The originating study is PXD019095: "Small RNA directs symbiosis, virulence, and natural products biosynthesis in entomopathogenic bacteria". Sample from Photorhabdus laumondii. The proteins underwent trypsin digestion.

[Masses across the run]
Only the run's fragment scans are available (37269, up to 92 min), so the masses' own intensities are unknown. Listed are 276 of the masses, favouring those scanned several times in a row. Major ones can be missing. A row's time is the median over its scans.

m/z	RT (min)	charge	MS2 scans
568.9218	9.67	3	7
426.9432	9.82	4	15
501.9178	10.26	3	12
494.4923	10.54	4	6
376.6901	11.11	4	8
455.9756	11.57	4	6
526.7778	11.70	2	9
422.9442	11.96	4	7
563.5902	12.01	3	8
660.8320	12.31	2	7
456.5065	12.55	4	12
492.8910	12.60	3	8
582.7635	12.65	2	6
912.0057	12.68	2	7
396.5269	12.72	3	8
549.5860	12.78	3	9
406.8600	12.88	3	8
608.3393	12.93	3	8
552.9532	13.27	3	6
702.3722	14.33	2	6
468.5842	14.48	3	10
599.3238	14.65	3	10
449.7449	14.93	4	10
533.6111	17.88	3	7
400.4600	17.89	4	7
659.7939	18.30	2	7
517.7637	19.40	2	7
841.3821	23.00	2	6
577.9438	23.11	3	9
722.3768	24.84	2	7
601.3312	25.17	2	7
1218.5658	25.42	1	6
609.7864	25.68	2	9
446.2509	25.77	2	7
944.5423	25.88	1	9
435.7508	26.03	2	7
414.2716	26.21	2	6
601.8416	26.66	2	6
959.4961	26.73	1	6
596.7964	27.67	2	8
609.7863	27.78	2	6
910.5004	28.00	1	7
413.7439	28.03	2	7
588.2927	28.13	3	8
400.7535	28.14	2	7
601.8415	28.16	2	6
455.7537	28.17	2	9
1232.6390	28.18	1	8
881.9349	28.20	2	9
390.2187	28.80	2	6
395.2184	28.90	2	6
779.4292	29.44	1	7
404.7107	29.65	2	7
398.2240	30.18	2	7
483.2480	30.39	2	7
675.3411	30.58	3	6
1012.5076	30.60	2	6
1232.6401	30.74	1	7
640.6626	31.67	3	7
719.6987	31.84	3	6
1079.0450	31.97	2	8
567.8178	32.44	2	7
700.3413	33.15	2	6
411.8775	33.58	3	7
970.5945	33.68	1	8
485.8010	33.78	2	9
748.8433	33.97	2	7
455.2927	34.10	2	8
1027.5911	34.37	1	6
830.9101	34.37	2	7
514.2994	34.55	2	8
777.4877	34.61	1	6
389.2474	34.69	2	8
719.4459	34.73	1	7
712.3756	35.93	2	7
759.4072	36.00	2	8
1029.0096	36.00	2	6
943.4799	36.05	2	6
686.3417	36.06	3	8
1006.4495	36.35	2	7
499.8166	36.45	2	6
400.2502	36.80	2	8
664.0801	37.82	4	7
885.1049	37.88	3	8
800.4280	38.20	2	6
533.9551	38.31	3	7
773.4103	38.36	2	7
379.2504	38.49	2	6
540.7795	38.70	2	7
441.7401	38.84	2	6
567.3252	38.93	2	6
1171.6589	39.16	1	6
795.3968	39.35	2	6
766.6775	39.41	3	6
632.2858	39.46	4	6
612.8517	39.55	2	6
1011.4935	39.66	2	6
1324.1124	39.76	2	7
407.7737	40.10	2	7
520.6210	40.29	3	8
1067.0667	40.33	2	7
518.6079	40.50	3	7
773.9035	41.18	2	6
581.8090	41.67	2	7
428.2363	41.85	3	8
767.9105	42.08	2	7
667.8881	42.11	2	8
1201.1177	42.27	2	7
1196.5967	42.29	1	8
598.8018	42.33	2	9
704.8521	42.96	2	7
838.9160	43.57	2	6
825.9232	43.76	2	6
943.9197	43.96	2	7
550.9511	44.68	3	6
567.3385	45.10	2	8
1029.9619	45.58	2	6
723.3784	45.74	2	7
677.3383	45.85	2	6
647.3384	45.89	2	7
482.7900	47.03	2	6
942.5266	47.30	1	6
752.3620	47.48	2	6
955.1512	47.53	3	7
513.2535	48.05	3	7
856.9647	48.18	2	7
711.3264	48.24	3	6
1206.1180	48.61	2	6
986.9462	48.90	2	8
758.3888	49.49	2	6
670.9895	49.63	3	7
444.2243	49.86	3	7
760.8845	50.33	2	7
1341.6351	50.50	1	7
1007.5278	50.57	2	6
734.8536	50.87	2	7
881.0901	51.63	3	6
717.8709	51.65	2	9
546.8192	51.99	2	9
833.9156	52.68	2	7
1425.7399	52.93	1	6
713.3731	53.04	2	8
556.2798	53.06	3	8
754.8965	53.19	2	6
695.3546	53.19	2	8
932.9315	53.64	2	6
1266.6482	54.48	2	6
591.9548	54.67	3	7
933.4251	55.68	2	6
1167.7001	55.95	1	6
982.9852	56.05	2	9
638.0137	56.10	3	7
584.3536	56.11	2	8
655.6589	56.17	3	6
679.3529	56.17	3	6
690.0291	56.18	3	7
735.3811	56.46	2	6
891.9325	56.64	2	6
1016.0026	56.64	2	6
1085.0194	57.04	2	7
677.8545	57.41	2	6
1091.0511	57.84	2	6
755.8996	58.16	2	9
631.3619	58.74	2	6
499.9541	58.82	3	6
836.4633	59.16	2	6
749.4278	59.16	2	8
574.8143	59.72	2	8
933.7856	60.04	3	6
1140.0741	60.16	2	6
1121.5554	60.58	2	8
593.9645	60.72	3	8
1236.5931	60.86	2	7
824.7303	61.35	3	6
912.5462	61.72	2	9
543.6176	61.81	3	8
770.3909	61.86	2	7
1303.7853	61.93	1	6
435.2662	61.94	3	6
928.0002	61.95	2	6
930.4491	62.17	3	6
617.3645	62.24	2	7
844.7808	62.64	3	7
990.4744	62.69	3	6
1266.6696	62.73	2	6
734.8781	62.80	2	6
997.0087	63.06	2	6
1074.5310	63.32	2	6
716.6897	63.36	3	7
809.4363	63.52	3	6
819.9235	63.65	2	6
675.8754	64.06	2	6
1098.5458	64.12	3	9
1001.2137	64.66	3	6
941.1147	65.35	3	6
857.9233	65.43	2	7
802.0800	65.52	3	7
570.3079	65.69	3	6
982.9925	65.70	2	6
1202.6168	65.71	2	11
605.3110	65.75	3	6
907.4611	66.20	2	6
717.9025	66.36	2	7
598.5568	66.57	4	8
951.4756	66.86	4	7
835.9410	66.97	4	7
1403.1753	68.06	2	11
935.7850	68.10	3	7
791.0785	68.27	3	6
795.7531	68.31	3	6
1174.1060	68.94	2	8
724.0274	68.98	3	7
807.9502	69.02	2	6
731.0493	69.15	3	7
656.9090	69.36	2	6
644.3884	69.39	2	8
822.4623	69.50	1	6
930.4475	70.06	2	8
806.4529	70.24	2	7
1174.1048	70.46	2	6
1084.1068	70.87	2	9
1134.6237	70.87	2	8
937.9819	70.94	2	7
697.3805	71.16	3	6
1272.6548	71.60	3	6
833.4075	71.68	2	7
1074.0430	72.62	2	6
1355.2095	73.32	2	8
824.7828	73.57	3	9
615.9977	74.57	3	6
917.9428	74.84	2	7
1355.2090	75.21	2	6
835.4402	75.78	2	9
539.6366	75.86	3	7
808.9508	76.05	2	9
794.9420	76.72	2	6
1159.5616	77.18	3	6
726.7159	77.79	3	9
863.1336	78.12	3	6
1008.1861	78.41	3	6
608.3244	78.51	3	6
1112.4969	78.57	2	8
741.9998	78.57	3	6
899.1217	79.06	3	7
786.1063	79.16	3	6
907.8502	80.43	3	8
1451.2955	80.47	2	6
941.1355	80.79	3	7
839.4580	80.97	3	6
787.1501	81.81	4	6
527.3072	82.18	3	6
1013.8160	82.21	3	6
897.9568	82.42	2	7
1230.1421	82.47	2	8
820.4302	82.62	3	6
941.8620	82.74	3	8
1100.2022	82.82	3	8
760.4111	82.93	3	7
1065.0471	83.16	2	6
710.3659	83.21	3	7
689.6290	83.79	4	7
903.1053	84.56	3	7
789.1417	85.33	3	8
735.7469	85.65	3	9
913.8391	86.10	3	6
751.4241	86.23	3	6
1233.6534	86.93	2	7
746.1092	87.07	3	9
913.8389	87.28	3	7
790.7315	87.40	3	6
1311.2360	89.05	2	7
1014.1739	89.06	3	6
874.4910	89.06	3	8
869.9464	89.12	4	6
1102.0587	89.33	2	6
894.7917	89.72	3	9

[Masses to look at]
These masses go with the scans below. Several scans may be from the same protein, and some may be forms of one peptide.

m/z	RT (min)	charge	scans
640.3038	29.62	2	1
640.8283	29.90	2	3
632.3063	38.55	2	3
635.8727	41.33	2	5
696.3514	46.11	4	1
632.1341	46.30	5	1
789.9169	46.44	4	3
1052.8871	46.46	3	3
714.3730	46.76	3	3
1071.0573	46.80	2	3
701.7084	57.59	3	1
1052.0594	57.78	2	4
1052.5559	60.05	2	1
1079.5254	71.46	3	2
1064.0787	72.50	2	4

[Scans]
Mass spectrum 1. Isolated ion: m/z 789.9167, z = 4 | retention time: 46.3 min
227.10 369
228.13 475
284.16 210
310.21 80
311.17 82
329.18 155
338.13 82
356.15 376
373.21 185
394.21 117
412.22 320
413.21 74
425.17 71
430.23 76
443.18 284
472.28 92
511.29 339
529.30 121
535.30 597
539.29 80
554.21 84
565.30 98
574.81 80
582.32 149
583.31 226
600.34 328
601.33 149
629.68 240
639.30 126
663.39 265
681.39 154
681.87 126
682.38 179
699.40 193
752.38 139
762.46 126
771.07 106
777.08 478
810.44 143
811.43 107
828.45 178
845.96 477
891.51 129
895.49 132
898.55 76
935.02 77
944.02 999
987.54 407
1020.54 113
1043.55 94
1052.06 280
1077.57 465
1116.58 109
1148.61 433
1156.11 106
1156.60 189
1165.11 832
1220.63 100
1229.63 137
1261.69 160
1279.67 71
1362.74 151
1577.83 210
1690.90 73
Ion assignments: 535.30 [y5] | 663.39 [y6] | 762.46 [y7] | 891.51 [y8] | 1020.54 [y9] | 1077.57 [y10] | 539.29 [y10++] | 1148.61 [y11] | 574.81 [y11++] | 1261.69 [y12] | 1362.74 [y13] | 681.87 [y13++] | 1577.83 [y15] | 1690.90 [y16] | 845.96 [y16++] | 895.49 [y17++] | 944.02 [y18++] | 629.68 [y18+++] | 987.54 [y19++] | 1052.06 [y20++] | 1116.58 [y21++] | 1165.11 [y22++] | 777.08 [y22+++] | 1229.63 [y23++] | 228.13 [b2] | 329.18 [b3] | 430.23 [b4] | 529.30 [b5] | 600.34 [b6] | 699.40 [b7] | 828.45 [b8] | 935.02 [y18-H2O++] | 1043.55 [y20-NH3++] | 1156.11 [y22-H2O++] | 1156.60 [y22-NH3++] | 1220.63 [y23-H2O++] | 311.17 [b3-H2O] | 412.22 [b4-H2O] | 511.29 [b5-H2O] | 582.32 [b6-H2O] | 583.31 [b6-NH3] | 681.39 [b7-H2O] | 682.38 [b7-NH3] | 810.44 [b8-H2O] | 227.10 [int EP] | 284.16 [int SPV] | 310.21 [int PVI] | 338.13 [int EPE-H2O] | 356.15 [int EPE] | 373.21 [int TTVA] | 443.18 [int PEES] | 639.30 [int PEESPV] | 601.33 [b6 isotope]
Peptide: NITTVAVEPEESPVISQTLAGEEVKPGPHK - 99%
Protein: Cysteine synthase (cysK, A0A6L9JIC4)

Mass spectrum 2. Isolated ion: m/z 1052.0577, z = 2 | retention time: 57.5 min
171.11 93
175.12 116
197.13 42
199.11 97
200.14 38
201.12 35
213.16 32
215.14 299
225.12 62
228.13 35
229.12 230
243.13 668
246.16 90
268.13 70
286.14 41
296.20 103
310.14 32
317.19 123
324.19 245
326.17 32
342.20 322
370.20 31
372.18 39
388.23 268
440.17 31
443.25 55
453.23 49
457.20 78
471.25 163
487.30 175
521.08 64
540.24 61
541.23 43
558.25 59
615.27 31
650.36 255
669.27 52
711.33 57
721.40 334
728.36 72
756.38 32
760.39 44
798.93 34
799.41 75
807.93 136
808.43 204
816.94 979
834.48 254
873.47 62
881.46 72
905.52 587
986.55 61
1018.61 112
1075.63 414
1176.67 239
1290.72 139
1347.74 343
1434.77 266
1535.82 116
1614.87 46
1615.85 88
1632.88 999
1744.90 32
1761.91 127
Ion assignments: 175.12 [y1] | 246.16 [y2] | 317.19 [y3] | 388.23 [y4] | 487.30 [y5] | 650.36 [y6] | 721.40 [y7] | 834.48 [y8] | 905.52 [y9] | 1018.61 [y10] | 1075.63 [y11] | 1176.67 [y12] | 1290.72 [y13] | 1347.74 [y14] | 1434.77 [y15] | 1535.82 [y16] | 1632.88 [y17] | 816.94 [y17++] | 1761.91 [y18] | 881.46 [y18++] | 243.13 [b2] | 342.20 [b3] | 471.25 [b4] | 756.38 [b7] | 1614.87 [y17-H2O] | 1615.85 [y17-NH3] | 807.93 [y17-H2O++] | 808.43 [y17-NH3++] | 225.12 [b2-H2O] | 324.19 [b3-H2O] | 453.23 [b4-H2O] | 215.14 [a2] | 443.25 [a4] | 171.11 [int GI] | 199.11 [int PT] | 201.12 [int VE-CO] | 213.16 [int LV] | 229.12 [int VE] | 268.13 [int PTS-H2O] | 286.14 [int PTS] | 326.17 [int VEP] | 457.20 [int PTSGN] | 558.25 [int PTSGNT]
Peptide: ELVEPTSGNTGIALAYVAAAR - 99%
Protein: Cysteine synthase (cysK, A0A6L9JIC4)

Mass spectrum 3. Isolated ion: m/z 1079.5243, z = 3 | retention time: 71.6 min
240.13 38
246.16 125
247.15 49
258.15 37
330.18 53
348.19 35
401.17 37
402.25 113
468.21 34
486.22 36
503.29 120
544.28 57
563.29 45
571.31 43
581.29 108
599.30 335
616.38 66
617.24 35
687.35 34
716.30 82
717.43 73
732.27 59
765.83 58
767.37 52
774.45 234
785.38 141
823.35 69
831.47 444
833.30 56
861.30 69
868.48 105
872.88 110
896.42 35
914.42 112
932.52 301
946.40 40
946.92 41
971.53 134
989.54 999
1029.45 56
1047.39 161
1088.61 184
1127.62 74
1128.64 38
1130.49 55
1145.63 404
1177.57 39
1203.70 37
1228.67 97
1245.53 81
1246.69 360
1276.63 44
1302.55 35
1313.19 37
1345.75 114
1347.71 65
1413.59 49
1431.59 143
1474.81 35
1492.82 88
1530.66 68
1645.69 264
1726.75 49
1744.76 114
Ion assignments: 246.16 [y2] | 402.25 [y4] | 503.29 [y5] | 616.38 [y6] | 717.43 [y7] | 774.45 [y8] | 831.47 [y9] | 932.52 [y10] | 989.54 [y11] | 1088.61 [y12] | 1145.63 [y13] | 1246.69 [y14] | 1345.75 [y15] | 1492.82 [y16] | 486.22 [b5] | 599.30 [b6] | 785.38 [b7] | 914.42 [b8] | 1029.45 [b9] | 1130.49 [b10] | 1245.53 [b11] | 1302.55 [b12] | 1431.59 [b13] | 1530.66 [b14] | 1645.69 [b15] | 1744.76 [b16] | 971.53 [y11-H2O] | 1127.62 [y13-H2O] | 1228.67 [y14-H2O] | 1474.81 [y16-H2O] | 468.21 [b5-H2O] | 581.29 [b6-H2O] | 767.37 [b7-H2O] | 896.42 [b8-H2O] | 1413.59 [b13-H2O] | 1726.75 [b16-H2O] | 571.31 [a6] | 240.13 [int VTG-H2O] | 247.15 [int VF] | 258.15 [int VTG] | 330.18 [int FVT-H2O] | 348.19 [int FVT] | 401.17 [int DGEV] | 1128.64 [y13-H2O isotope]
Peptide: TTGPEIWEDTDGEVDVFVTGVGTGGTLTGVAR - 99%
Protein: Cysteine synthase (cysK, A0A6L9JIC4)

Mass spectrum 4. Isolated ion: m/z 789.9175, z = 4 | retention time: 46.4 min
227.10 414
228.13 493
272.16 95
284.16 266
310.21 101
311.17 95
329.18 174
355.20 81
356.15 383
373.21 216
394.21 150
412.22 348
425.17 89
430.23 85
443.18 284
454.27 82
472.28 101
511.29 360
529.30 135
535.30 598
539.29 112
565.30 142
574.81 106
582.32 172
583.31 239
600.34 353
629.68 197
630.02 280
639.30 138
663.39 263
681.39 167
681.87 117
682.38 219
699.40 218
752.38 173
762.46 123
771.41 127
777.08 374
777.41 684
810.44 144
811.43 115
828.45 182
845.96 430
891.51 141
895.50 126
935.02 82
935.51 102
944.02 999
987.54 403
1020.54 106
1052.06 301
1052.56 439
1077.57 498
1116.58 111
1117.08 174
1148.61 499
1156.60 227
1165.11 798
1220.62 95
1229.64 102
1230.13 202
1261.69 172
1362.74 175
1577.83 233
The same precursor as scan 1 and at about the same time. Recurring here: scan 1's y18++, y18+++, y19++, y20++, y21++, y22++, y22+++ and y23++.
Ion assignments: 535.30 [y5] | 663.39 [y6] | 762.46 [y7] | 891.51 [y8] | 1020.54 [y9] | 1077.57 [y10] | 539.29 [y10++] | 1148.61 [y11] | 574.81 [y11++] | 1261.69 [y12] | 1362.74 [y13] | 681.87 [y13++] | 1577.83 [y15] | 845.96 [y16++] | 895.50 [y17++] | 944.02 [y18++] | 629.68 [y18+++] | 987.54 [y19++] | 1052.06 [y20++] | 1116.58 [y21++] | 1165.11 [y22++] | 777.08 [y22+++] | 1229.64 [y23++] | 228.13 [b2] | 329.18 [b3] | 430.23 [b4] | 529.30 [b5] | 600.34 [b6] | 699.40 [b7] | 828.45 [b8] | 935.02 [y18-H2O++] | 935.51 [y18-NH3++] | 1156.60 [y22-NH3++] | 1220.62 [y23-H2O++] | 311.17 [b3-H2O] | 412.22 [b4-H2O] | 511.29 [b5-H2O] | 582.32 [b6-H2O] | 583.31 [b6-NH3] | 681.39 [b7-H2O] | 682.38 [b7-NH3] | 810.44 [b8-H2O] | 811.43 [b8-NH3] | 227.10 [int EP] | 272.16 [int TVA] | 284.16 [int SPV] | 310.21 [int PVI] | 356.15 [int EPE] | 373.21 [int TTVA] | 443.18 [int PEES] | 454.27 [int EVKP] | 639.30 [int PEESPV] | 630.02 [y18+++ isotope] | 777.41 [y22+++ isotope] | 1052.56 [y20++ isotope] | 1117.08 [y21++ isotope] | 1230.13 [y23++ isotope]
Peptide: NITTVAVEPEESPVISQTLAGEEVKPGPHK - 99%
Protein: Cysteine synthase (cysK, A0A6L9JIC4)

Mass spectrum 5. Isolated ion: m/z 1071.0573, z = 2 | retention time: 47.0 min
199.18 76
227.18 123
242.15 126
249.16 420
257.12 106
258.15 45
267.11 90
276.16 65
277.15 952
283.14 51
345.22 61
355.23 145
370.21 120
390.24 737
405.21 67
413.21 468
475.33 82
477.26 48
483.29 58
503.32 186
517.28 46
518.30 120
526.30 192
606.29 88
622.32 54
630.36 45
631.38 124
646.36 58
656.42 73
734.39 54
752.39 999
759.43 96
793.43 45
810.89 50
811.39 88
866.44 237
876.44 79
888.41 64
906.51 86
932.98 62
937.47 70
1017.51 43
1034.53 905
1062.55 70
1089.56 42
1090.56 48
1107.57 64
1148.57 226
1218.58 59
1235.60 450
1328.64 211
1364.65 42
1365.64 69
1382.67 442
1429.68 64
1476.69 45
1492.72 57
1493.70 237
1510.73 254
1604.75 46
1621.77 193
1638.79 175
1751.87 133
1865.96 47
Ion assignments: 276.16 [y2] | 413.21 [y3] | 526.30 [y4] | 752.39 [y6] | 866.44 [y7] | 937.47 [y8] | 1034.53 [y9] | 1148.57 [y10] | 1235.60 [y11] | 1382.67 [y12] | 1510.73 [y13] | 1638.79 [y14] | 1751.87 [y15] | 876.44 [y15++] | 932.98 [y16++] | 277.15 [b2] | 390.24 [b3] | 503.32 [b4] | 631.38 [b5] | 759.43 [b6] | 906.51 [b7] | 1865.96 [b16] | 258.15 [y2-H2O] | 734.39 [y6-H2O] | 1017.51 [y9-NH3] | 1218.58 [y11-NH3] | 1364.65 [y12-H2O] | 1365.64 [y12-NH3] | 1492.72 [y13-H2O] | 1493.70 [y13-NH3] | 1621.77 [y14-NH3] | 810.89 [y14-H2O++] | 811.39 [y14-NH3++] | 1090.56 [b9-NH3] | 249.16 [a2] | 475.33 [a4] | 1062.55 [prec-NH3++] | 199.18 [int II-CO] | 227.18 [int II] | 242.15 [int LQ] | 257.12 [int QQ] | 267.11 [int HE] | 283.14 [int NPA] | 355.23 [int ILQ] | 370.21 [int LQQ] | 483.29 [int ILQQ] | 517.28 [int LQQF] | 606.29 [int PEIHE] | 622.32 [int PANPEI]
Peptide: YIILQQFSNPANPEIHEK - 99%
Protein: Cysteine synthase (cysK, A0A6L9JIC4)

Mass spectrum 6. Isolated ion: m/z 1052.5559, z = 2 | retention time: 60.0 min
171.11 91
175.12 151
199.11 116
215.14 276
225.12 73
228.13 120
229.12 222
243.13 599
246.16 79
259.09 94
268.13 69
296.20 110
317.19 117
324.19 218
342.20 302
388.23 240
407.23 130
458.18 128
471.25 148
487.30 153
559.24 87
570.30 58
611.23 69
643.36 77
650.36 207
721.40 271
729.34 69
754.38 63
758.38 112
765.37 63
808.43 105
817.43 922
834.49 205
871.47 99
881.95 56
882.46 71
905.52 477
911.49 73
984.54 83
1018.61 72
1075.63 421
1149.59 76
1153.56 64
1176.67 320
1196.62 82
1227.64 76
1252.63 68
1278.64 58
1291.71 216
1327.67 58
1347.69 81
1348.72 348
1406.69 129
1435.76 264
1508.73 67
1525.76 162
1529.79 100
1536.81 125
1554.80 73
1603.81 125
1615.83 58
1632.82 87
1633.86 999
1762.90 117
Relative to scan 2, this peptide measures about 1.00 Da heavier. Recurring here: that scan's y5, y6, y7, y8, y9, y10, y11 and y12. Shifted by that mass: that scan's y13 to 1291.71, y14 to 1348.72, y15 to 1435.76, y16 to 1536.81, y17 to 1633.86.
Ion assignments: 175.12 [y1] | 246.16 [y2] | 317.19 [y3] | 388.23 [y4] | 487.30 [y5] | 650.36 [y6] | 721.40 [y7] | 834.49 [y8] | 905.52 [y9] | 1018.61 [y10] | 1075.63 [y11] | 1176.67 [y12] | 1291.71 [y13] | 1348.72 [y14] | 1435.76 [y15] | 1536.81 [y16] | 1633.86 [y17] | 817.43 [y17++] | 1762.90 [y18] | 881.95 [y18++] | 243.13 [b2] | 342.20 [b3] | 471.25 [b4] | 808.43 [y17-H2O++] | 225.12 [b2-H2O] | 324.19 [b3-H2O] | 215.14 [a2] | 171.11 [int GI] | 199.11 [int PT] | 229.12 [int VE] | 458.18 [int PTSGN[Deamidated]] | 559.24 [int PTSGN[Deamidated]T] | 882.46 [y18++ isotope]
Peptide: ELVEPTSGN[Deamidated]TGIALAYVAAAR - 99%
Protein: Cysteine synthase (cysK, A0A6L9JIC4)

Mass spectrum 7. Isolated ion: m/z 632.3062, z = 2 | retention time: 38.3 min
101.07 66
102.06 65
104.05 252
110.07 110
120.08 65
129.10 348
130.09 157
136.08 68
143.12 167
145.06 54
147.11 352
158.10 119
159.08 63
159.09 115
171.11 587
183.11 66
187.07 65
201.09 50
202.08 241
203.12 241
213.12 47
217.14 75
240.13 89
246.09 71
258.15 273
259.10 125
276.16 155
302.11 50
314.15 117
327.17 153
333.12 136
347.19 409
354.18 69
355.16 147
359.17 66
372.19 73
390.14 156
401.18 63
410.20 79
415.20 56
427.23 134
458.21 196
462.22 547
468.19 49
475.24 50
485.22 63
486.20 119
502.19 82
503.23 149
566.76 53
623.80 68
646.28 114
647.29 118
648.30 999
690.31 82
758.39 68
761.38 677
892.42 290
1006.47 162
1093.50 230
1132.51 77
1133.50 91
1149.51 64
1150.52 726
Ion assignments: 147.11 [y1] | 276.16 [y2] | 347.19 [y3] | 462.22 [y4] | 648.30 [y5] | 761.38 [y6] | 892.42 [y7] | 1006.47 [y8] | 1093.50 [y9] | 1150.52 [y10] | 171.11 [b2] | 258.15 [b3] | 372.19 [b4] | 503.23 [b5] | 129.10 [y1-H2O] | 130.09 [y1-NH3] | 1132.51 [y10-H2O] | 1133.50 [y10-NH3] | 566.76 [y10-H2O++] | 240.13 [b3-H2O] | 354.18 [b4-H2O] | 355.16 [b4-NH3] | 485.22 [b5-H2O] | 486.20 [b5-NH3] | 143.12 [a2] | 475.24 [a5] | 623.80 [prec-NH3++] | 145.06 [int GS] | 159.08 [int DA-CO] | 187.07 [int DA] | 201.09 [int AE] | 202.08 [int SN] | 246.09 [int NM] | 259.10 [int GSN] | 302.11 [int WD] | 333.12 [int SNM] | 359.17 [int NMI] | 390.14 [int GSNM] | 415.20 [int IWD] | 502.19 [int WDAE] | 102.06 [imm(E)] | 104.05 [imm(M)] | 159.09 [imm(W)]
Peptide: IGSNMIWDAEK - 99%
Protein: Cysteine synthase (cysK, A0A6L9JIC4)

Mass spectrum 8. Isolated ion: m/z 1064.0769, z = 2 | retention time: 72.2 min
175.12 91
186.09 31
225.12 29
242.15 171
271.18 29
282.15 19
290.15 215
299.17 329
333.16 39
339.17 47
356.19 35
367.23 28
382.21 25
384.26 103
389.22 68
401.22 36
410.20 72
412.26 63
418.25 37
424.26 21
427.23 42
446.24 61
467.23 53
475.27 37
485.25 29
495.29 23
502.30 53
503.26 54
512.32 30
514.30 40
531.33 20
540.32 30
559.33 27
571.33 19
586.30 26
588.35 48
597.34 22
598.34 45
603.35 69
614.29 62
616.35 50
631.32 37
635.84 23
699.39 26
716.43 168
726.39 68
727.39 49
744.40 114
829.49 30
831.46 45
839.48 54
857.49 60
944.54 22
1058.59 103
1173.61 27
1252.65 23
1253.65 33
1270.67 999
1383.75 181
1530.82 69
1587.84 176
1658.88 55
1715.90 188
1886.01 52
Ion assignments: 175.12 [y1] | 290.15 [y2] | 389.22 [y3] | 502.30 [y4] | 603.35 [y5] | 716.43 [y6] | 831.46 [y7] | 944.54 [y8] | 1058.59 [y9] | 1173.61 [y10] | 1270.67 [y11] | 635.84 [y11++] | 1383.75 [y12] | 1530.82 [y13] | 1587.84 [y14] | 1658.88 [y15] | 1715.90 [y16] | 1886.01 [y18] | 242.15 [b2] | 299.17 [b3] | 412.26 [b4] | 540.32 [b6] | 597.34 [b7] | 744.40 [b8] | 857.49 [b9] | 1252.65 [y11-H2O] | 1253.65 [y11-NH3] | 225.12 [b2-NH3] | 282.15 [b3-NH3] | 726.39 [b8-H2O] | 839.48 [b9-H2O] | 271.18 [a3] | 384.26 [a4] | 512.32 [a6] | 829.49 [a9] | 186.09 [int QG] | 333.16 [int GAGF] | 356.19 [int QGIG] | 727.39 [b8-H2O isotope]
Peptide: IQGIGAGFIPDNLDLTLVDR - 99%
Protein: Cysteine synthase (cysK, A0A6L9JIC4)

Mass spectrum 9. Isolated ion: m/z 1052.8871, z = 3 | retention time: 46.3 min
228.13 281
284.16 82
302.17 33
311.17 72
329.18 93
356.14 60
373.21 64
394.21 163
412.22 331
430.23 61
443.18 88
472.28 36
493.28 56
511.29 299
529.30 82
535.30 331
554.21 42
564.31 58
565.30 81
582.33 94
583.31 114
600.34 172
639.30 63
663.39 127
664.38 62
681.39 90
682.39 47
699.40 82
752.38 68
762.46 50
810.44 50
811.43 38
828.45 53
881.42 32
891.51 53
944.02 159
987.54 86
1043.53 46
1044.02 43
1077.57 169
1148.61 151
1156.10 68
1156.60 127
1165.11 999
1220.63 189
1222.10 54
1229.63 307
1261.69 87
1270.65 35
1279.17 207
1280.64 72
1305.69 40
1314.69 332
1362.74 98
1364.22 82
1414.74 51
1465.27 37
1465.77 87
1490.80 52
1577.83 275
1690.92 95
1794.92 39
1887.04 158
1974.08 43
The same neutral mass as scan 4, in a different charge state and at about the same time. Shared peaks include scan 4's y11, y12, y13, y15, y18++, y19++, y22++ and y23++.
Ion assignments: 535.30 [y5] | 663.39 [y6] | 762.46 [y7] | 891.51 [y8] | 1077.57 [y10] | 1148.61 [y11] | 1261.69 [y12] | 1362.74 [y13] | 1490.80 [y14] | 1577.83 [y15] | 1690.92 [y16] | 1887.04 [y18] | 944.02 [y18++] | 1974.08 [y19] | 987.54 [y19++] | 1165.11 [y22++] | 1229.63 [y23++] | 1279.17 [y24++] | 1314.69 [y25++] | 1364.22 [y26++] | 1414.74 [y27++] | 1465.27 [y28++] | 228.13 [b2] | 329.18 [b3] | 430.23 [b4] | 529.30 [b5] | 600.34 [b6] | 699.40 [b7] | 828.45 [b8] | 1794.92 [b17] | 1156.10 [y22-H2O++] | 1156.60 [y22-NH3++] | 1220.63 [y23-H2O++] | 311.17 [b3-H2O] | 412.22 [b4-H2O] | 511.29 [b5-H2O] | 582.33 [b6-H2O] | 583.31 [b6-NH3] | 681.39 [b7-H2O] | 810.44 [b8-H2O] | 284.16 [int SPV] | 302.17 [int TTV] | 356.14 [int EPE] | 373.21 [int TTVA] | 443.18 [int PEES] | 639.30 [int PEESPV] | 682.39 [b7-H2O isotope] | 811.43 [b8-H2O isotope] | 1465.77 [y28++ isotope]
Peptide: NITTVAVEPEESPVISQTLAGEEVKPGPHK - 99%
Protein: Cysteine synthase (cysK, A0A6L9JIC4)

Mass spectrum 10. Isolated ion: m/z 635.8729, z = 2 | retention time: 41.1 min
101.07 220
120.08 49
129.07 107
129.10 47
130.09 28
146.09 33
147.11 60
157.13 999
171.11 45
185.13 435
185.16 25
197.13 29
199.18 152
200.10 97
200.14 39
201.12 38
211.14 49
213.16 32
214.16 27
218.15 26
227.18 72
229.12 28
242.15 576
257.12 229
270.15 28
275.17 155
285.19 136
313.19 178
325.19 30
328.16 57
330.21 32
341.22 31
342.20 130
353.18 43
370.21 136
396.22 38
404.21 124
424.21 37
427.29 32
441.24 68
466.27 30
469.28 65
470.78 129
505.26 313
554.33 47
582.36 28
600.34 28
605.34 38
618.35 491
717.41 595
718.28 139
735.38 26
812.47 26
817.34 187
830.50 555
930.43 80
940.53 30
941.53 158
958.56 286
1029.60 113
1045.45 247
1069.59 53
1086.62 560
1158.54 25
Ion assignments: 147.11 [y1] | 218.15 [y2] | 275.17 [y3] | 404.21 [y4] | 505.26 [y5] | 618.35 [y6] | 717.41 [y7] | 830.50 [y8] | 958.56 [y9] | 1029.60 [y10] | 1086.62 [y11] | 185.13 [b2] | 242.15 [b3] | 313.19 [b4] | 554.33 [b6] | 129.10 [y1-H2O] | 130.09 [y1-NH3] | 200.14 [y2-H2O] | 201.12 [y2-NH3] | 941.53 [y9-NH3] | 470.78 [y9-H2O++] | 1069.59 [y11-NH3] | 157.13 [a2] | 214.16 [a3] | 285.19 [a4] | 129.07 [int GA] | 171.11 [int LG] | 185.16 [int LV-CO] | 200.10 [int AQ] | 213.16 [int LV] | 257.12 [int GAQ] | 341.22 [int QLV] | 370.21 [int LGAQ] | 427.29 [int LVLT] | 101.07 [imm(Q)]
Peptide: ALGAQLVLTEGAK - 99%
Protein: Cysteine synthase (cysK, A0A6L9JIC4)

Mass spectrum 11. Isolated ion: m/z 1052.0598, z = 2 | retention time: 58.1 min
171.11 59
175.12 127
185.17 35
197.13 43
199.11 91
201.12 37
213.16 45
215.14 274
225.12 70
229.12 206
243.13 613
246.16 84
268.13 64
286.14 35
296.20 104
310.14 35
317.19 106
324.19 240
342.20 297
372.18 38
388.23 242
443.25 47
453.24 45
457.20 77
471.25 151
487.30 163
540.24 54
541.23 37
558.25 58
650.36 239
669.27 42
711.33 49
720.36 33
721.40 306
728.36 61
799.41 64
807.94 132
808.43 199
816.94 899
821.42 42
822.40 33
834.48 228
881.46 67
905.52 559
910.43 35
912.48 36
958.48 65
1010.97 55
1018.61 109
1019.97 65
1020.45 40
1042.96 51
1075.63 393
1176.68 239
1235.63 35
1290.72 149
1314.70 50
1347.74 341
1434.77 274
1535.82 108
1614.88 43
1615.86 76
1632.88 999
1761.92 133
The same precursor as scan 2. Recurring here: scan 2's y13, y14, y15, y16, y17, y17++, y18 and y18++.
Ion assignments: 175.12 [y1] | 246.16 [y2] | 317.19 [y3] | 388.23 [y4] | 487.30 [y5] | 650.36 [y6] | 721.40 [y7] | 834.48 [y8] | 905.52 [y9] | 1018.61 [y10] | 1075.63 [y11] | 1176.68 [y12] | 1290.72 [y13] | 1347.74 [y14] | 1434.77 [y15] | 1535.82 [y16] | 1632.88 [y17] | 816.94 [y17++] | 1761.92 [y18] | 881.46 [y18++] | 243.13 [b2] | 342.20 [b3] | 471.25 [b4] | 1614.88 [y17-H2O] | 1615.86 [y17-NH3] | 807.94 [y17-H2O++] | 808.43 [y17-NH3++] | 225.12 [b2-H2O] | 324.19 [b3-H2O] | 453.24 [b4-H2O] | 215.14 [a2] | 443.25 [a4] | 171.11 [int GI] | 185.17 [int LV-CO] | 199.11 [int PT] | 201.12 [int VE-CO] | 213.16 [int LV] | 229.12 [int VE] | 268.13 [int PTS-H2O] | 286.14 [int PTS] | 457.20 [int PTSGN] | 558.25 [int PTSGNT]
Peptide: ELVEPTSGNTGIALAYVAAAR - 99%
Protein: Cysteine synthase (cysK, A0A6L9JIC4)

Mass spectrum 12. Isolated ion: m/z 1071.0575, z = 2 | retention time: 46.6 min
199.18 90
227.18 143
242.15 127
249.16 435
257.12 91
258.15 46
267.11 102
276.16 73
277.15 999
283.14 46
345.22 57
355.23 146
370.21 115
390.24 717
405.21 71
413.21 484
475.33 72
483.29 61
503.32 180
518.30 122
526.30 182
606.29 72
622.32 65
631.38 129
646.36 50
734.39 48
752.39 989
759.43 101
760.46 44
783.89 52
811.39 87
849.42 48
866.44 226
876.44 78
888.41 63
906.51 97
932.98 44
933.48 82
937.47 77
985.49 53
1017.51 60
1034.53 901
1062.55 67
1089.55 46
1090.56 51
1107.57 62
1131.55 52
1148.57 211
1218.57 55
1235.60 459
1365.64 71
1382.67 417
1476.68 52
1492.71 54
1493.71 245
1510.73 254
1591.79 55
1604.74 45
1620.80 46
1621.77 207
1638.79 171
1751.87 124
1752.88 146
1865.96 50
Same precursor as scan 5 and at about the same time. Recurring here: that scan's y10, y11, y12, y13, y14, y15, y15++ and y16++.
Ion assignments: 276.16 [y2] | 413.21 [y3] | 526.30 [y4] | 752.39 [y6] | 866.44 [y7] | 937.47 [y8] | 1034.53 [y9] | 1148.57 [y10] | 1235.60 [y11] | 1382.67 [y12] | 1510.73 [y13] | 1638.79 [y14] | 1751.87 [y15] | 876.44 [y15++] | 932.98 [y16++] | 277.15 [b2] | 390.24 [b3] | 503.32 [b4] | 631.38 [b5] | 759.43 [b6] | 906.51 [b7] | 1865.96 [b16] | 933.48 [b16++] | 258.15 [y2-H2O] | 734.39 [y6-H2O] | 849.42 [y7-NH3] | 1017.51 [y9-NH3] | 1131.55 [y10-NH3] | 1218.57 [y11-NH3] | 1365.64 [y12-NH3] | 1492.71 [y13-H2O] | 1493.71 [y13-NH3] | 1621.77 [y14-NH3] | 811.39 [y14-NH3++] | 1090.56 [b9-NH3] | 249.16 [a2] | 475.33 [a4] | 1062.55 [prec-NH3++] | 199.18 [int II-CO] | 227.18 [int II] | 242.15 [int LQ] | 257.12 [int QQ] | 267.11 [int HE] | 283.14 [int NPA] | 355.23 [int ILQ] | 370.21 [int LQQ] | 483.29 [int ILQQ] | 606.29 [int PEIHE] | 622.32 [int PANPEI] | 1752.88 [y15 isotope]
Peptide: YIILQQFSNPANPEIHEK - 99%
Protein: Cysteine synthase (cysK, A0A6L9JIC4)

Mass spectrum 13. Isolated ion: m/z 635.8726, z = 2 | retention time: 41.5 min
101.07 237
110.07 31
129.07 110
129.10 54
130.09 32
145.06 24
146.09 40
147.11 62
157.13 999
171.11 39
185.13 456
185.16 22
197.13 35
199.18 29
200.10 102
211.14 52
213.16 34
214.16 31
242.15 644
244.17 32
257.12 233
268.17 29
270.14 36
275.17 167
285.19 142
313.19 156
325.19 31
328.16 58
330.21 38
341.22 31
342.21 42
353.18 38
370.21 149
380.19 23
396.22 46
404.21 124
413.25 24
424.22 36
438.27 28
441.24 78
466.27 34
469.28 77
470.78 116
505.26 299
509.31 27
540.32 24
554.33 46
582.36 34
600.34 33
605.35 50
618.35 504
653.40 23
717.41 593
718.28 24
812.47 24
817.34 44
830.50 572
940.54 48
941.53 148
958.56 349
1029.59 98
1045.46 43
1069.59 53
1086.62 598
Same precursor as scan 10 and at about the same time. Recurring here: that scan's y4, y5, y6, y7, y8, y9, y10 and y11.
Ion assignments: 147.11 [y1] | 275.17 [y3] | 404.21 [y4] | 505.26 [y5] | 618.35 [y6] | 717.41 [y7] | 830.50 [y8] | 958.56 [y9] | 1029.59 [y10] | 1086.62 [y11] | 185.13 [b2] | 242.15 [b3] | 313.19 [b4] | 441.24 [b5] | 554.33 [b6] | 653.40 [b7] | 129.10 [y1-H2O] | 130.09 [y1-NH3] | 940.54 [y9-H2O] | 941.53 [y9-NH3] | 470.78 [y9-H2O++] | 1069.59 [y11-NH3] | 424.22 [b5-NH3] | 157.13 [a2] | 214.16 [a3] | 285.19 [a4] | 413.25 [a5] | 129.07 [int GA] | 171.11 [int LG] | 185.16 [int LV-CO] | 200.10 [int AQ] | 213.16 [int LV] | 257.12 [int GAQ] | 341.22 [int QLV] | 370.21 [int LGAQ] | 101.07 [imm(Q)]
Peptide: ALGAQLVLTEGAK - 99%
Protein: Cysteine synthase (cysK, A0A6L9JIC4)

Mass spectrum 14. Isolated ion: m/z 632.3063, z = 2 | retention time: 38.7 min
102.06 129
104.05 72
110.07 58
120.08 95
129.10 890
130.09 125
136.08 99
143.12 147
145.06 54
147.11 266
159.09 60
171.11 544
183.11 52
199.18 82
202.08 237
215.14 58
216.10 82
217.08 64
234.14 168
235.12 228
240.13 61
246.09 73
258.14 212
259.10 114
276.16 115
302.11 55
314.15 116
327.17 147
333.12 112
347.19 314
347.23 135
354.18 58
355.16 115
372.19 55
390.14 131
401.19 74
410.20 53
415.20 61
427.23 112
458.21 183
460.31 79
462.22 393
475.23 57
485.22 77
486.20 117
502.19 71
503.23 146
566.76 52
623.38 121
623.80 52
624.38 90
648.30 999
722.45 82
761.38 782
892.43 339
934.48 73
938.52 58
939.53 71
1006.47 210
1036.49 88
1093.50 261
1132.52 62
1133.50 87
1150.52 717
The same precursor as scan 7 and at about the same time. The peaks in common include scan 7's y3, y4, y5, y6, y7, y8, y9 and y10.
Ion assignments: 147.11 [y1] | 276.16 [y2] | 347.19 [y3] | 462.22 [y4] | 648.30 [y5] | 761.38 [y6] | 892.43 [y7] | 1006.47 [y8] | 1093.50 [y9] | 1150.52 [y10] | 171.11 [b2] | 258.14 [b3] | 372.19 [b4] | 503.23 [b5] | 129.10 [y1-H2O] | 130.09 [y1-NH3] | 1132.52 [y10-H2O] | 1133.50 [y10-NH3] | 566.76 [y10-H2O++] | 240.13 [b3-H2O] | 354.18 [b4-H2O] | 355.16 [b4-NH3] | 485.22 [b5-H2O] | 486.20 [b5-NH3] | 143.12 [a2] | 475.23 [a5] | 145.06 [int GS] | 202.08 [int SN] | 246.09 [int NM] | 259.10 [int GSN] | 302.11 [int WD] | 333.12 [int SNM] | 390.14 [int GSNM] | 415.20 [int IWD] | 502.19 [int WDAE] | 102.06 [imm(E)] | 104.05 [imm(M)] | 159.09 [imm(W)]
Peptide: IGSNMIWDAEK - 99%
Protein: Cysteine synthase (cysK, A0A6L9JIC4)

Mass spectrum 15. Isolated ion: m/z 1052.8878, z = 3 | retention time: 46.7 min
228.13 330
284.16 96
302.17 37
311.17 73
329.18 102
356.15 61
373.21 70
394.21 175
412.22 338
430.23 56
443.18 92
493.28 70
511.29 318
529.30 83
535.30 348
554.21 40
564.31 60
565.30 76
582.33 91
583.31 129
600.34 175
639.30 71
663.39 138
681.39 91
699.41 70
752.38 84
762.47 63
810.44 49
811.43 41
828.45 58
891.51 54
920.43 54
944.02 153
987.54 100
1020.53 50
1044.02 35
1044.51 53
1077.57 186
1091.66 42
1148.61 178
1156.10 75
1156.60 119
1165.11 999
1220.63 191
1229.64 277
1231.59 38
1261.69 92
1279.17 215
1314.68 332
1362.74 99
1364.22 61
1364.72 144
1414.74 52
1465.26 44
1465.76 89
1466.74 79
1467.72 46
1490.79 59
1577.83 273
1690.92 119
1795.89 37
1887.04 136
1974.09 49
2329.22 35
Same neutral mass as scan 4, at another charge and at about the same time. Shared peaks include scan 4's y11, y12, y13, y15, y18++, y19++, y22++ and y23++.
Ion assignments: 535.30 [y5] | 663.39 [y6] | 762.47 [y7] | 891.51 [y8] | 1077.57 [y10] | 1148.61 [y11] | 1261.69 [y12] | 1362.74 [y13] | 1490.79 [y14] | 1577.83 [y15] | 1690.92 [y16] | 1887.04 [y18] | 944.02 [y18++] | 1974.09 [y19] | 987.54 [y19++] | 2329.22 [y22] | 1165.11 [y22++] | 1229.64 [y23++] | 1279.17 [y24++] | 1314.68 [y25++] | 1364.22 [y26++] | 1414.74 [y27++] | 1465.26 [y28++] | 228.13 [b2] | 329.18 [b3] | 430.23 [b4] | 529.30 [b5] | 600.34 [b6] | 699.41 [b7] | 828.45 [b8] | 1466.74 [b14] | 1156.10 [y22-H2O++] | 1156.60 [y22-NH3++] | 1220.63 [y23-H2O++] | 311.17 [b3-H2O] | 412.22 [b4-H2O] | 511.29 [b5-H2O] | 582.33 [b6-H2O] | 583.31 [b6-NH3] | 681.39 [b7-H2O] | 810.44 [b8-H2O] | 811.43 [b8-NH3] | 284.16 [int SPV] | 302.17 [int TTV] | 356.15 [int EPE] | 373.21 [int TTVA] | 443.18 [int PEES] | 639.30 [int PEESPV] | 1364.72 [y26++ isotope] | 1465.76 [y28++ isotope] | 1467.72 [b14 isotope]
Peptide: NITTVAVEPEESPVISQTLAGEEVKPGPHK - 99%
Protein: Cysteine synthase (cysK, A0A6L9JIC4)

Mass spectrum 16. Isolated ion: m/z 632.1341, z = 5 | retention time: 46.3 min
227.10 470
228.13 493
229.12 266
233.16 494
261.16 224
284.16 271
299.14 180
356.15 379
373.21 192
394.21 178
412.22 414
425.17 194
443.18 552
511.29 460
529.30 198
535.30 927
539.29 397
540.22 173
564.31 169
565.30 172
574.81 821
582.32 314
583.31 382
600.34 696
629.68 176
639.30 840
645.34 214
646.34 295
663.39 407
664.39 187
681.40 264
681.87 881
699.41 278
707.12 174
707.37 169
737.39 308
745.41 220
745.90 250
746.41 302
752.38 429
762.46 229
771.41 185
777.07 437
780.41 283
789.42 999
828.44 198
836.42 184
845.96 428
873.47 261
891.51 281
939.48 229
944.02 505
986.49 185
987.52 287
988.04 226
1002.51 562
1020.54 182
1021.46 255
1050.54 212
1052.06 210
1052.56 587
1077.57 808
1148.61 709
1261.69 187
Same neutral mass as scan 1, in a different charge state and at about the same time. The peaks in common include that scan's y11++, y12, y13++, y16++, y18++, y18+++, y20++ and y22+++.
Ion assignments: 535.30 [y5] | 663.39 [y6] | 762.46 [y7] | 891.51 [y8] | 1020.54 [y9] | 1077.57 [y10] | 539.29 [y10++] | 1148.61 [y11] | 574.81 [y11++] | 1261.69 [y12] | 681.87 [y13++] | 745.90 [y14++] | 789.42 [y15++] | 845.96 [y16++] | 564.31 [y16+++] | 944.02 [y18++] | 629.68 [y18+++] | 1052.06 [y20++] | 777.07 [y22+++] | 228.13 [b2] | 529.30 [b5] | 600.34 [b6] | 828.44 [b8] | 737.39 [y14-NH3++] | 780.41 [y15-H2O++] | 412.22 [b4-H2O] | 511.29 [b5-H2O] | 582.32 [b6-H2O] | 583.31 [b6-NH3] | 681.40 [b7-H2O] | 227.10 [int EP] | 229.12 [int VE] | 284.16 [int SPV] | 356.15 [int EPE] | 373.21 [int TTVA] | 443.18 [int PEES] | 639.30 [int PEESPV] | 664.39 [y6 isotope] | 746.41 [y14++ isotope]
Peptide: NITTVAVEPEESPVISQTLAGEEVKPGPHK - 99%
Protein: Cysteine synthase (cysK, A0A6L9JIC4)

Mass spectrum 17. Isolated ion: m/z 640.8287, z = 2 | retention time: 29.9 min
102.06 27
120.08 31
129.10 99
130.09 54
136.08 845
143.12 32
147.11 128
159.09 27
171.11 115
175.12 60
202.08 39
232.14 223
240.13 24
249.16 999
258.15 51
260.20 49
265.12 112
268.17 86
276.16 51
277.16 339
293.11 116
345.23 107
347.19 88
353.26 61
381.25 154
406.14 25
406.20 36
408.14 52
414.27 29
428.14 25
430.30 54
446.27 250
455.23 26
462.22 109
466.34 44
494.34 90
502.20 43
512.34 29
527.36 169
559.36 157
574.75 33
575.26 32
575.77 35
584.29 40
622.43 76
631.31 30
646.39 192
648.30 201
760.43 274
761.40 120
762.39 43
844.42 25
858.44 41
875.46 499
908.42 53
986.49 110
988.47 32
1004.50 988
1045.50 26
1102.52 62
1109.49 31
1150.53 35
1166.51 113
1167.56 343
Ion assignments: 175.12 [y1] | 232.14 [y2] | 345.23 [y3] | 446.27 [y4] | 559.36 [y5] | 646.39 [y6] | 760.43 [y7] | 875.46 [y8] | 1004.50 [y9] | 1167.56 [y10] | 584.29 [y10++] | 277.16 [b2] | 406.20 [b3] | 986.49 [y9-H2O] | 1150.53 [y10-NH3] | 575.77 [y10-NH3++] | 249.16 [a2] | 202.08 [int NS] | 265.12 [int YE-CO] | 293.11 [int YE] | 408.14 [int YED] | 102.06 [imm(E)] | 136.08 [imm(Y)]
Peptide: IYEDNSLTIGR - 99%
Protein: Cysteine synthase (cysK, A0A6L9JIC4)
Probably mixed in: IGSNM[Oxidation]IWDAEK (2+), giving 147.11 [y1] | 171.11 [b2] | 258.15 [b3] | 276.16 [y2] | 347.19 [y3] | 462.22 [y4] | 648.30 [y5] | 908.42 [y7] | 1109.49 [y9] | 1166.51 [y10]

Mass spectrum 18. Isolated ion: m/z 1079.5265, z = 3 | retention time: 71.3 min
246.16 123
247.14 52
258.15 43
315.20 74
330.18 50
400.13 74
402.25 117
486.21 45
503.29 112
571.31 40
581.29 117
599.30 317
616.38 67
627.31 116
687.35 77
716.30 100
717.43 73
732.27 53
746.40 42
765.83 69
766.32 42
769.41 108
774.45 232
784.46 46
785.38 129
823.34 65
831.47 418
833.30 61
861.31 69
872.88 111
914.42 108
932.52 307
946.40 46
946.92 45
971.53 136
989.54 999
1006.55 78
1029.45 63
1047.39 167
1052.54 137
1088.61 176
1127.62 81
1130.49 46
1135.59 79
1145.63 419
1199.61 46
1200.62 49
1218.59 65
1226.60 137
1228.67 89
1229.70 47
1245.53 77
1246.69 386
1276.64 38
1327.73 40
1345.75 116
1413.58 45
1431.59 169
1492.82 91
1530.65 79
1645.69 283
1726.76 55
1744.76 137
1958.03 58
Same precursor as scan 3 and at about the same time. Shared peaks include that scan's y9, y10, y11, y12, y13, y14, y15 and y16.
Ion assignments: 246.16 [y2] | 402.25 [y4] | 503.29 [y5] | 616.38 [y6] | 717.43 [y7] | 774.45 [y8] | 831.47 [y9] | 932.52 [y10] | 989.54 [y11] | 1088.61 [y12] | 1145.63 [y13] | 1246.69 [y14] | 1345.75 [y15] | 1492.82 [y16] | 1226.60 [y25++] | 599.30 [b6] | 785.38 [b7] | 914.42 [b8] | 1029.45 [b9] | 1130.49 [b10] | 1245.53 [b11] | 1431.59 [b13] | 1530.65 [b14] | 1645.69 [b15] | 1744.76 [b16] | 971.53 [y11-H2O] | 1127.62 [y13-H2O] | 1228.67 [y14-H2O] | 1327.73 [y15-H2O] | 581.29 [b6-H2O] | 1413.58 [b13-H2O] | 1726.76 [b16-H2O] | 571.31 [a6] | 247.14 [int VF] | 258.15 [int VTG]
Peptide: TTGPEIWEDTDGEVDVFVTGVGTGGTLTGVAR - 99%
Protein: Cysteine synthase (cysK, A0A6L9JIC4)

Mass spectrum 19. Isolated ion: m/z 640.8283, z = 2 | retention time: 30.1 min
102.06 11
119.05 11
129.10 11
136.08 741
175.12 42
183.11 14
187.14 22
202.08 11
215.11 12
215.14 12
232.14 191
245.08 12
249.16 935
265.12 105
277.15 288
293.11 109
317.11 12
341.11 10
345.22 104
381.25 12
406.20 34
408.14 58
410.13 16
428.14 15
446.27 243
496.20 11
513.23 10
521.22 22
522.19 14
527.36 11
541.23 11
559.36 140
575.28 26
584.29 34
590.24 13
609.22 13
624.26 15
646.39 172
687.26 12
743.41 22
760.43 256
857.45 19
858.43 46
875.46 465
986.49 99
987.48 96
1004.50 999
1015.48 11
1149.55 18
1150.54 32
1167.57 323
The same precursor as scan 17 and at about the same time. Shared peaks include that scan's y4, y5, y6, y7, y8, y9, y10 and y10++.
Ion assignments: 175.12 [y1] | 232.14 [y2] | 345.22 [y3] | 446.27 [y4] | 559.36 [y5] | 646.39 [y6] | 760.43 [y7] | 875.46 [y8] | 1004.50 [y9] | 1167.57 [y10] | 584.29 [y10++] | 277.15 [b2] | 406.20 [b3] | 521.22 [b4] | 215.11 [y2-NH3] | 743.41 [y7-NH3] | 857.45 [y8-H2O] | 858.43 [y8-NH3] | 986.49 [y9-H2O] | 987.48 [y9-NH3] | 1149.55 [y10-H2O] | 1150.54 [y10-NH3] | 575.28 [y10-H2O++] | 249.16 [a2] | 187.14 [int LT-CO] | 202.08 [int NS] | 215.14 [int LT] | 245.08 [int ED] | 265.12 [int YE-CO] | 293.11 [int YE] | 317.11 [int DNS] | 408.14 [int YED] | 522.19 [int YEDN] | 102.06 [imm(E)] | 136.08 [imm(Y)]
Peptide: IYEDNSLTIGR - 99%
Protein: Cysteine synthase (cysK, A0A6L9JIC4)

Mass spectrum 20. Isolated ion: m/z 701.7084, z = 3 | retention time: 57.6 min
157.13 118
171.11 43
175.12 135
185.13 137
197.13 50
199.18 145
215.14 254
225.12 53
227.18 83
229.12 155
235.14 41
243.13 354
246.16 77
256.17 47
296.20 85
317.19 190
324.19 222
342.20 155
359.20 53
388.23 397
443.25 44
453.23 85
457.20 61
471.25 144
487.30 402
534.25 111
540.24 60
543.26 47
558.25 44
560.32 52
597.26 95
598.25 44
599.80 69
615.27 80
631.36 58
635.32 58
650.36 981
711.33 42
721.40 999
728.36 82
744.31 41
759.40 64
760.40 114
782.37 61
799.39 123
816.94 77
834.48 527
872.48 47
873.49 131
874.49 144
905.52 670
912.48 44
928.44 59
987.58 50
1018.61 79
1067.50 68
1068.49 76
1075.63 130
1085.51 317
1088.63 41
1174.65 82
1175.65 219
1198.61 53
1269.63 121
The same neutral mass as scan 11, at another charge and at about the same time. Shared peaks include scan 11's y5, y6, y7, y8, y9, y10, y11 and y17++.
Ion assignments: 175.12 [y1] | 246.16 [y2] | 317.19 [y3] | 388.23 [y4] | 487.30 [y5] | 650.36 [y6] | 721.40 [y7] | 834.48 [y8] | 905.52 [y9] | 1018.61 [y10] | 1075.63 [y11] | 816.94 [y17++] | 243.13 [b2] | 342.20 [b3] | 471.25 [b4] | 1085.51 [b11] | 1198.61 [b12] | 1269.63 [b13] | 759.40 [y16-H2O++] | 225.12 [b2-H2O] | 324.19 [b3-H2O] | 453.23 [b4-H2O] | 1067.50 [b11-H2O] | 1068.49 [b11-NH3] | 215.14 [a2] | 443.25 [a4] | 157.13 [int IA-CO] | 171.11 [int GI] | 185.13 [int IA] | 229.12 [int VE] | 256.17 [int ALA] | 457.20 [int PTSGN] | 558.25 [int PTSGNT]
Peptide: ELVEPTSGNTGIALAYVAAAR - 99%
Protein: Cysteine synthase (cysK, A0A6L9JIC4)

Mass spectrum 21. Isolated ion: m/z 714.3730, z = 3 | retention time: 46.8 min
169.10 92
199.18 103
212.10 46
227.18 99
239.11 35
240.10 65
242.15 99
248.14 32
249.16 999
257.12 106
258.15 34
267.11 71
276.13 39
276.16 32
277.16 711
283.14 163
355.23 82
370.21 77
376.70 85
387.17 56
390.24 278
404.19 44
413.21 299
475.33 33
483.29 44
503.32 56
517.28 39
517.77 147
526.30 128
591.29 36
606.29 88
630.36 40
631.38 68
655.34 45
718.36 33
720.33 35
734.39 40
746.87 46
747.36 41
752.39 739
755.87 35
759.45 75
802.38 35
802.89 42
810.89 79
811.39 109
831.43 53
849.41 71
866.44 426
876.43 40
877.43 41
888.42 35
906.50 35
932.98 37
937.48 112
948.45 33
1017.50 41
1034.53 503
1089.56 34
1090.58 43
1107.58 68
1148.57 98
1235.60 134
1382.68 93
Same neutral mass as scan 5, at another charge and at about the same time. Shared peaks include that scan's y7, y8, y9, y10, y11, y12, y15++ and y16++.
Ion assignments: 276.16 [y2] | 413.21 [y3] | 526.30 [y4] | 655.34 [y5] | 752.39 [y6] | 376.70 [y6++] | 866.44 [y7] | 937.48 [y8] | 1034.53 [y9] | 517.77 [y9++] | 1148.57 [y10] | 1235.60 [y11] | 1382.68 [y12] | 755.87 [y13++] | 876.43 [y15++] | 932.98 [y16++] | 277.16 [b2] | 390.24 [b3] | 503.32 [b4] | 631.38 [b5] | 906.50 [b7] | 1107.58 [b9] | 258.15 [y2-H2O] | 734.39 [y6-H2O] | 849.41 [y7-NH3] | 1017.50 [y9-NH3] | 746.87 [y13-H2O++] | 747.36 [y13-NH3++] | 810.89 [y14-H2O++] | 811.39 [y14-NH3++] | 1089.56 [b9-H2O] | 249.16 [a2] | 475.33 [a4] | 169.10 [int PA] | 199.18 [int II-CO] | 212.10 [int NP] | 227.18 [int II] | 239.11 [int HE-CO] | 242.15 [int LQ] | 248.14 [int QF-CO] | 257.12 [int QQ] | 267.11 [int HE] | 276.13 [int QF] | 283.14 [int NPA] | 355.23 [int ILQ] | 370.21 [int LQQ] | 404.19 [int QQF] | 483.29 [int ILQQ] | 517.28 [int LQQF] | 606.29 [int PEIHE] | 1090.58 [b9-H2O isotope]
Peptide: YIILQQFSNPANPEIHEK - 99%
Protein: Cysteine synthase (cysK, A0A6L9JIC4)

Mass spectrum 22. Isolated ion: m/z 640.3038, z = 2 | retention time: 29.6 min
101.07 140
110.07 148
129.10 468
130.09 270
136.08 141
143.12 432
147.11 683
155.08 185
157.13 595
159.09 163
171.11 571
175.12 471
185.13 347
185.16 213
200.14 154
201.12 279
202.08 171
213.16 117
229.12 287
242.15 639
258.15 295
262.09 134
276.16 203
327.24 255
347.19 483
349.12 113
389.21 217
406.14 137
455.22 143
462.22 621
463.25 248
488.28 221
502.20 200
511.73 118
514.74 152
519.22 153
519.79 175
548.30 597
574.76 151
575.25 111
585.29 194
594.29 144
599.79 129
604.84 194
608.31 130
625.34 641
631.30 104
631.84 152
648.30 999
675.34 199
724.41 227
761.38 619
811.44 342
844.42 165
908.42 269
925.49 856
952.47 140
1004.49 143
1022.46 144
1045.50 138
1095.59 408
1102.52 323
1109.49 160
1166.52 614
Against scan 14, this peptide measures about 16.00 Da heavier. Recurring here: scan 14's b2, b3, y1, y2, y3, y4, y5 and y6. Shifted by that mass: scan 14's b5 to 519.22, y7 to 908.42, y8 to 1022.46, y9 to 1109.49, y10 to 1166.52.
Ion assignments: 147.11 [y1] | 276.16 [y2] | 347.19 [y3] | 462.22 [y4] | 648.30 [y5] | 761.38 [y6] | 908.42 [y7] | 1022.46 [y8] | 511.73 [y8++] | 1109.49 [y9] | 1166.52 [y10] | 171.11 [b2] | 258.15 [b3] | 519.22 [b5] | 129.10 [y1-H2O] | 130.09 [y1-NH3] | 844.42 [y7-CH4SO] | 1045.50 [y9-CH4SO] | 1102.52 [y10-CH4SO] | 574.76 [y10-H2O++] | 575.25 [y10-NH3++] | 455.22 [b5-CH4SO] | 502.20 [b5-NH3] | 143.12 [a2] | 608.31 [prec-CH4SO++] | 631.30 [prec-H2O++] | 349.12 [int SNM[Oxidation]] | 406.14 [int GSNM[Oxidation]] | 159.09 [imm(W)]
Peptide: IGSNM[Oxidation]IWDAEK - 99%
Protein: Cysteine synthase (cysK, A0A6L9JIC4)

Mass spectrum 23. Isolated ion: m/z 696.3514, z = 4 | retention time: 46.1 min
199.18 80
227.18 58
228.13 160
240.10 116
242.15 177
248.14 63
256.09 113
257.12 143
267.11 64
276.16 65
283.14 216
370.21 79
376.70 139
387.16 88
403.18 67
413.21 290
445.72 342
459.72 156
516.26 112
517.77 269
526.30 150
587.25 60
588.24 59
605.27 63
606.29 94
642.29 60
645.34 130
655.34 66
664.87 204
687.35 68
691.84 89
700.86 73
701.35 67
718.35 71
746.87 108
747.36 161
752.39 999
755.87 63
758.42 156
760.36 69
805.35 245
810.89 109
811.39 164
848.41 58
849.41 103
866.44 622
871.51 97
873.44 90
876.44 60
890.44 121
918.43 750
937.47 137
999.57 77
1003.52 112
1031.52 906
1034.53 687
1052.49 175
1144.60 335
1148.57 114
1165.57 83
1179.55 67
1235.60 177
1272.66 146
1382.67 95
Relative to scan 12, this peptide measures about 641.28 Da heavier. Recurring here: that scan's y6, y7, y8, y9, y10, y11, y12 and y15++. Shifted by that mass: that scan's b2 to 918.43 (b8 here), b3 to 1031.52 (b9 here), b4 to 1144.60 (b10 here), b5 to 1272.66 (b11 here).
Ion assignments: 276.16 [y2] | 413.21 [y3] | 526.30 [y4] | 655.34 [y5] | 752.39 [y6] | 376.70 [y6++] | 866.44 [y7] | 937.47 [y8] | 1034.53 [y9] | 517.77 [y9++] | 1148.57 [y10] | 1235.60 [y11] | 1382.67 [y12] | 691.84 [y12++] | 755.87 [y13++] | 876.44 [y15++] | 642.29 [b6] | 805.35 [b7] | 403.18 [b7++] | 918.43 [b8] | 459.72 [b8++] | 1031.52 [b9] | 516.26 [b9++] | 1144.60 [b10] | 1272.66 [b11] | 700.86 [b12++] | 849.41 [y7-NH3] | 746.87 [y13-H2O++] | 747.36 [y13-NH3++] | 810.89 [y14-H2O++] | 811.39 [y14-NH3++] | 256.09 [b3-H2O] | 890.44 [a8] | 1003.52 [a9] | 199.18 [int II-CO] | 227.18 [int II] | 242.15 [int LQ] | 257.12 [int QQ] | 267.11 [int HE] | 283.14 [int NPA] | 370.21 [int LQQ] | 606.29 [int PEIHE] | 645.34 [int PDRYI] | 758.42 [int PDRYII]
Peptide: ASDPDRYIILQQFSNPANPEIHEK - 99%
Protein: Cysteine synthase (cysK, A0A6L9JIC4)

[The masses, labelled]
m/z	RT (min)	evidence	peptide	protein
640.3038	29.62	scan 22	IGSNM[Oxidation]IWDAEK	cysK
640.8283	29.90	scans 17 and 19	IYEDNSLTIGR	cysK
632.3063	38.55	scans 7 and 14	IGSNMIWDAEK	cysK
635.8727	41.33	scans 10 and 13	ALGAQLVLTEGAK	cysK
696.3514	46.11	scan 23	ASDPDRYIILQQFSNPANPEIHEK	cysK
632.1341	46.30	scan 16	NITTVAVEPEESPVISQTLAGEEVKPGPHK	cysK
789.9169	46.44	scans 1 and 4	NITTVAVEPEESPVISQTLAGEEVKPGPHK	cysK
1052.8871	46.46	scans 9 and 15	NITTVAVEPEESPVISQTLAGEEVKPGPHK	cysK
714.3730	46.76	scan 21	YIILQQFSNPANPEIHEK	cysK
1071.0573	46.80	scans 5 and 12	YIILQQFSNPANPEIHEK	cysK
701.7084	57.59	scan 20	ELVEPTSGNTGIALAYVAAAR	cysK
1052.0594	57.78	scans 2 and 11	ELVEPTSGNTGIALAYVAAAR	cysK
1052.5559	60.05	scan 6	ELVEPTSGN[Deamidated]TGIALAYVAAAR	cysK
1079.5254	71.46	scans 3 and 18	TTGPEIWEDTDGEVDVFVTGVGTGGTLTGVAR	cysK
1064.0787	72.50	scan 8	IQGIGAGFIPDNLDLTLVDR	cysK

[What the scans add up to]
- Scans 1, 2, 3, 4, 5, 6, 7, 8, 9, 10, 11, 12, 13, 14, 15, 16, 17, 18, 19, 20, 21, 22 and 23: 9 peptides of Cysteine synthase (cysK, A0A6L9JIC4). These scans cover residues 4-14, 45-55, 64-84, 106-118, 132-187 and 196-245 of its 317 residues.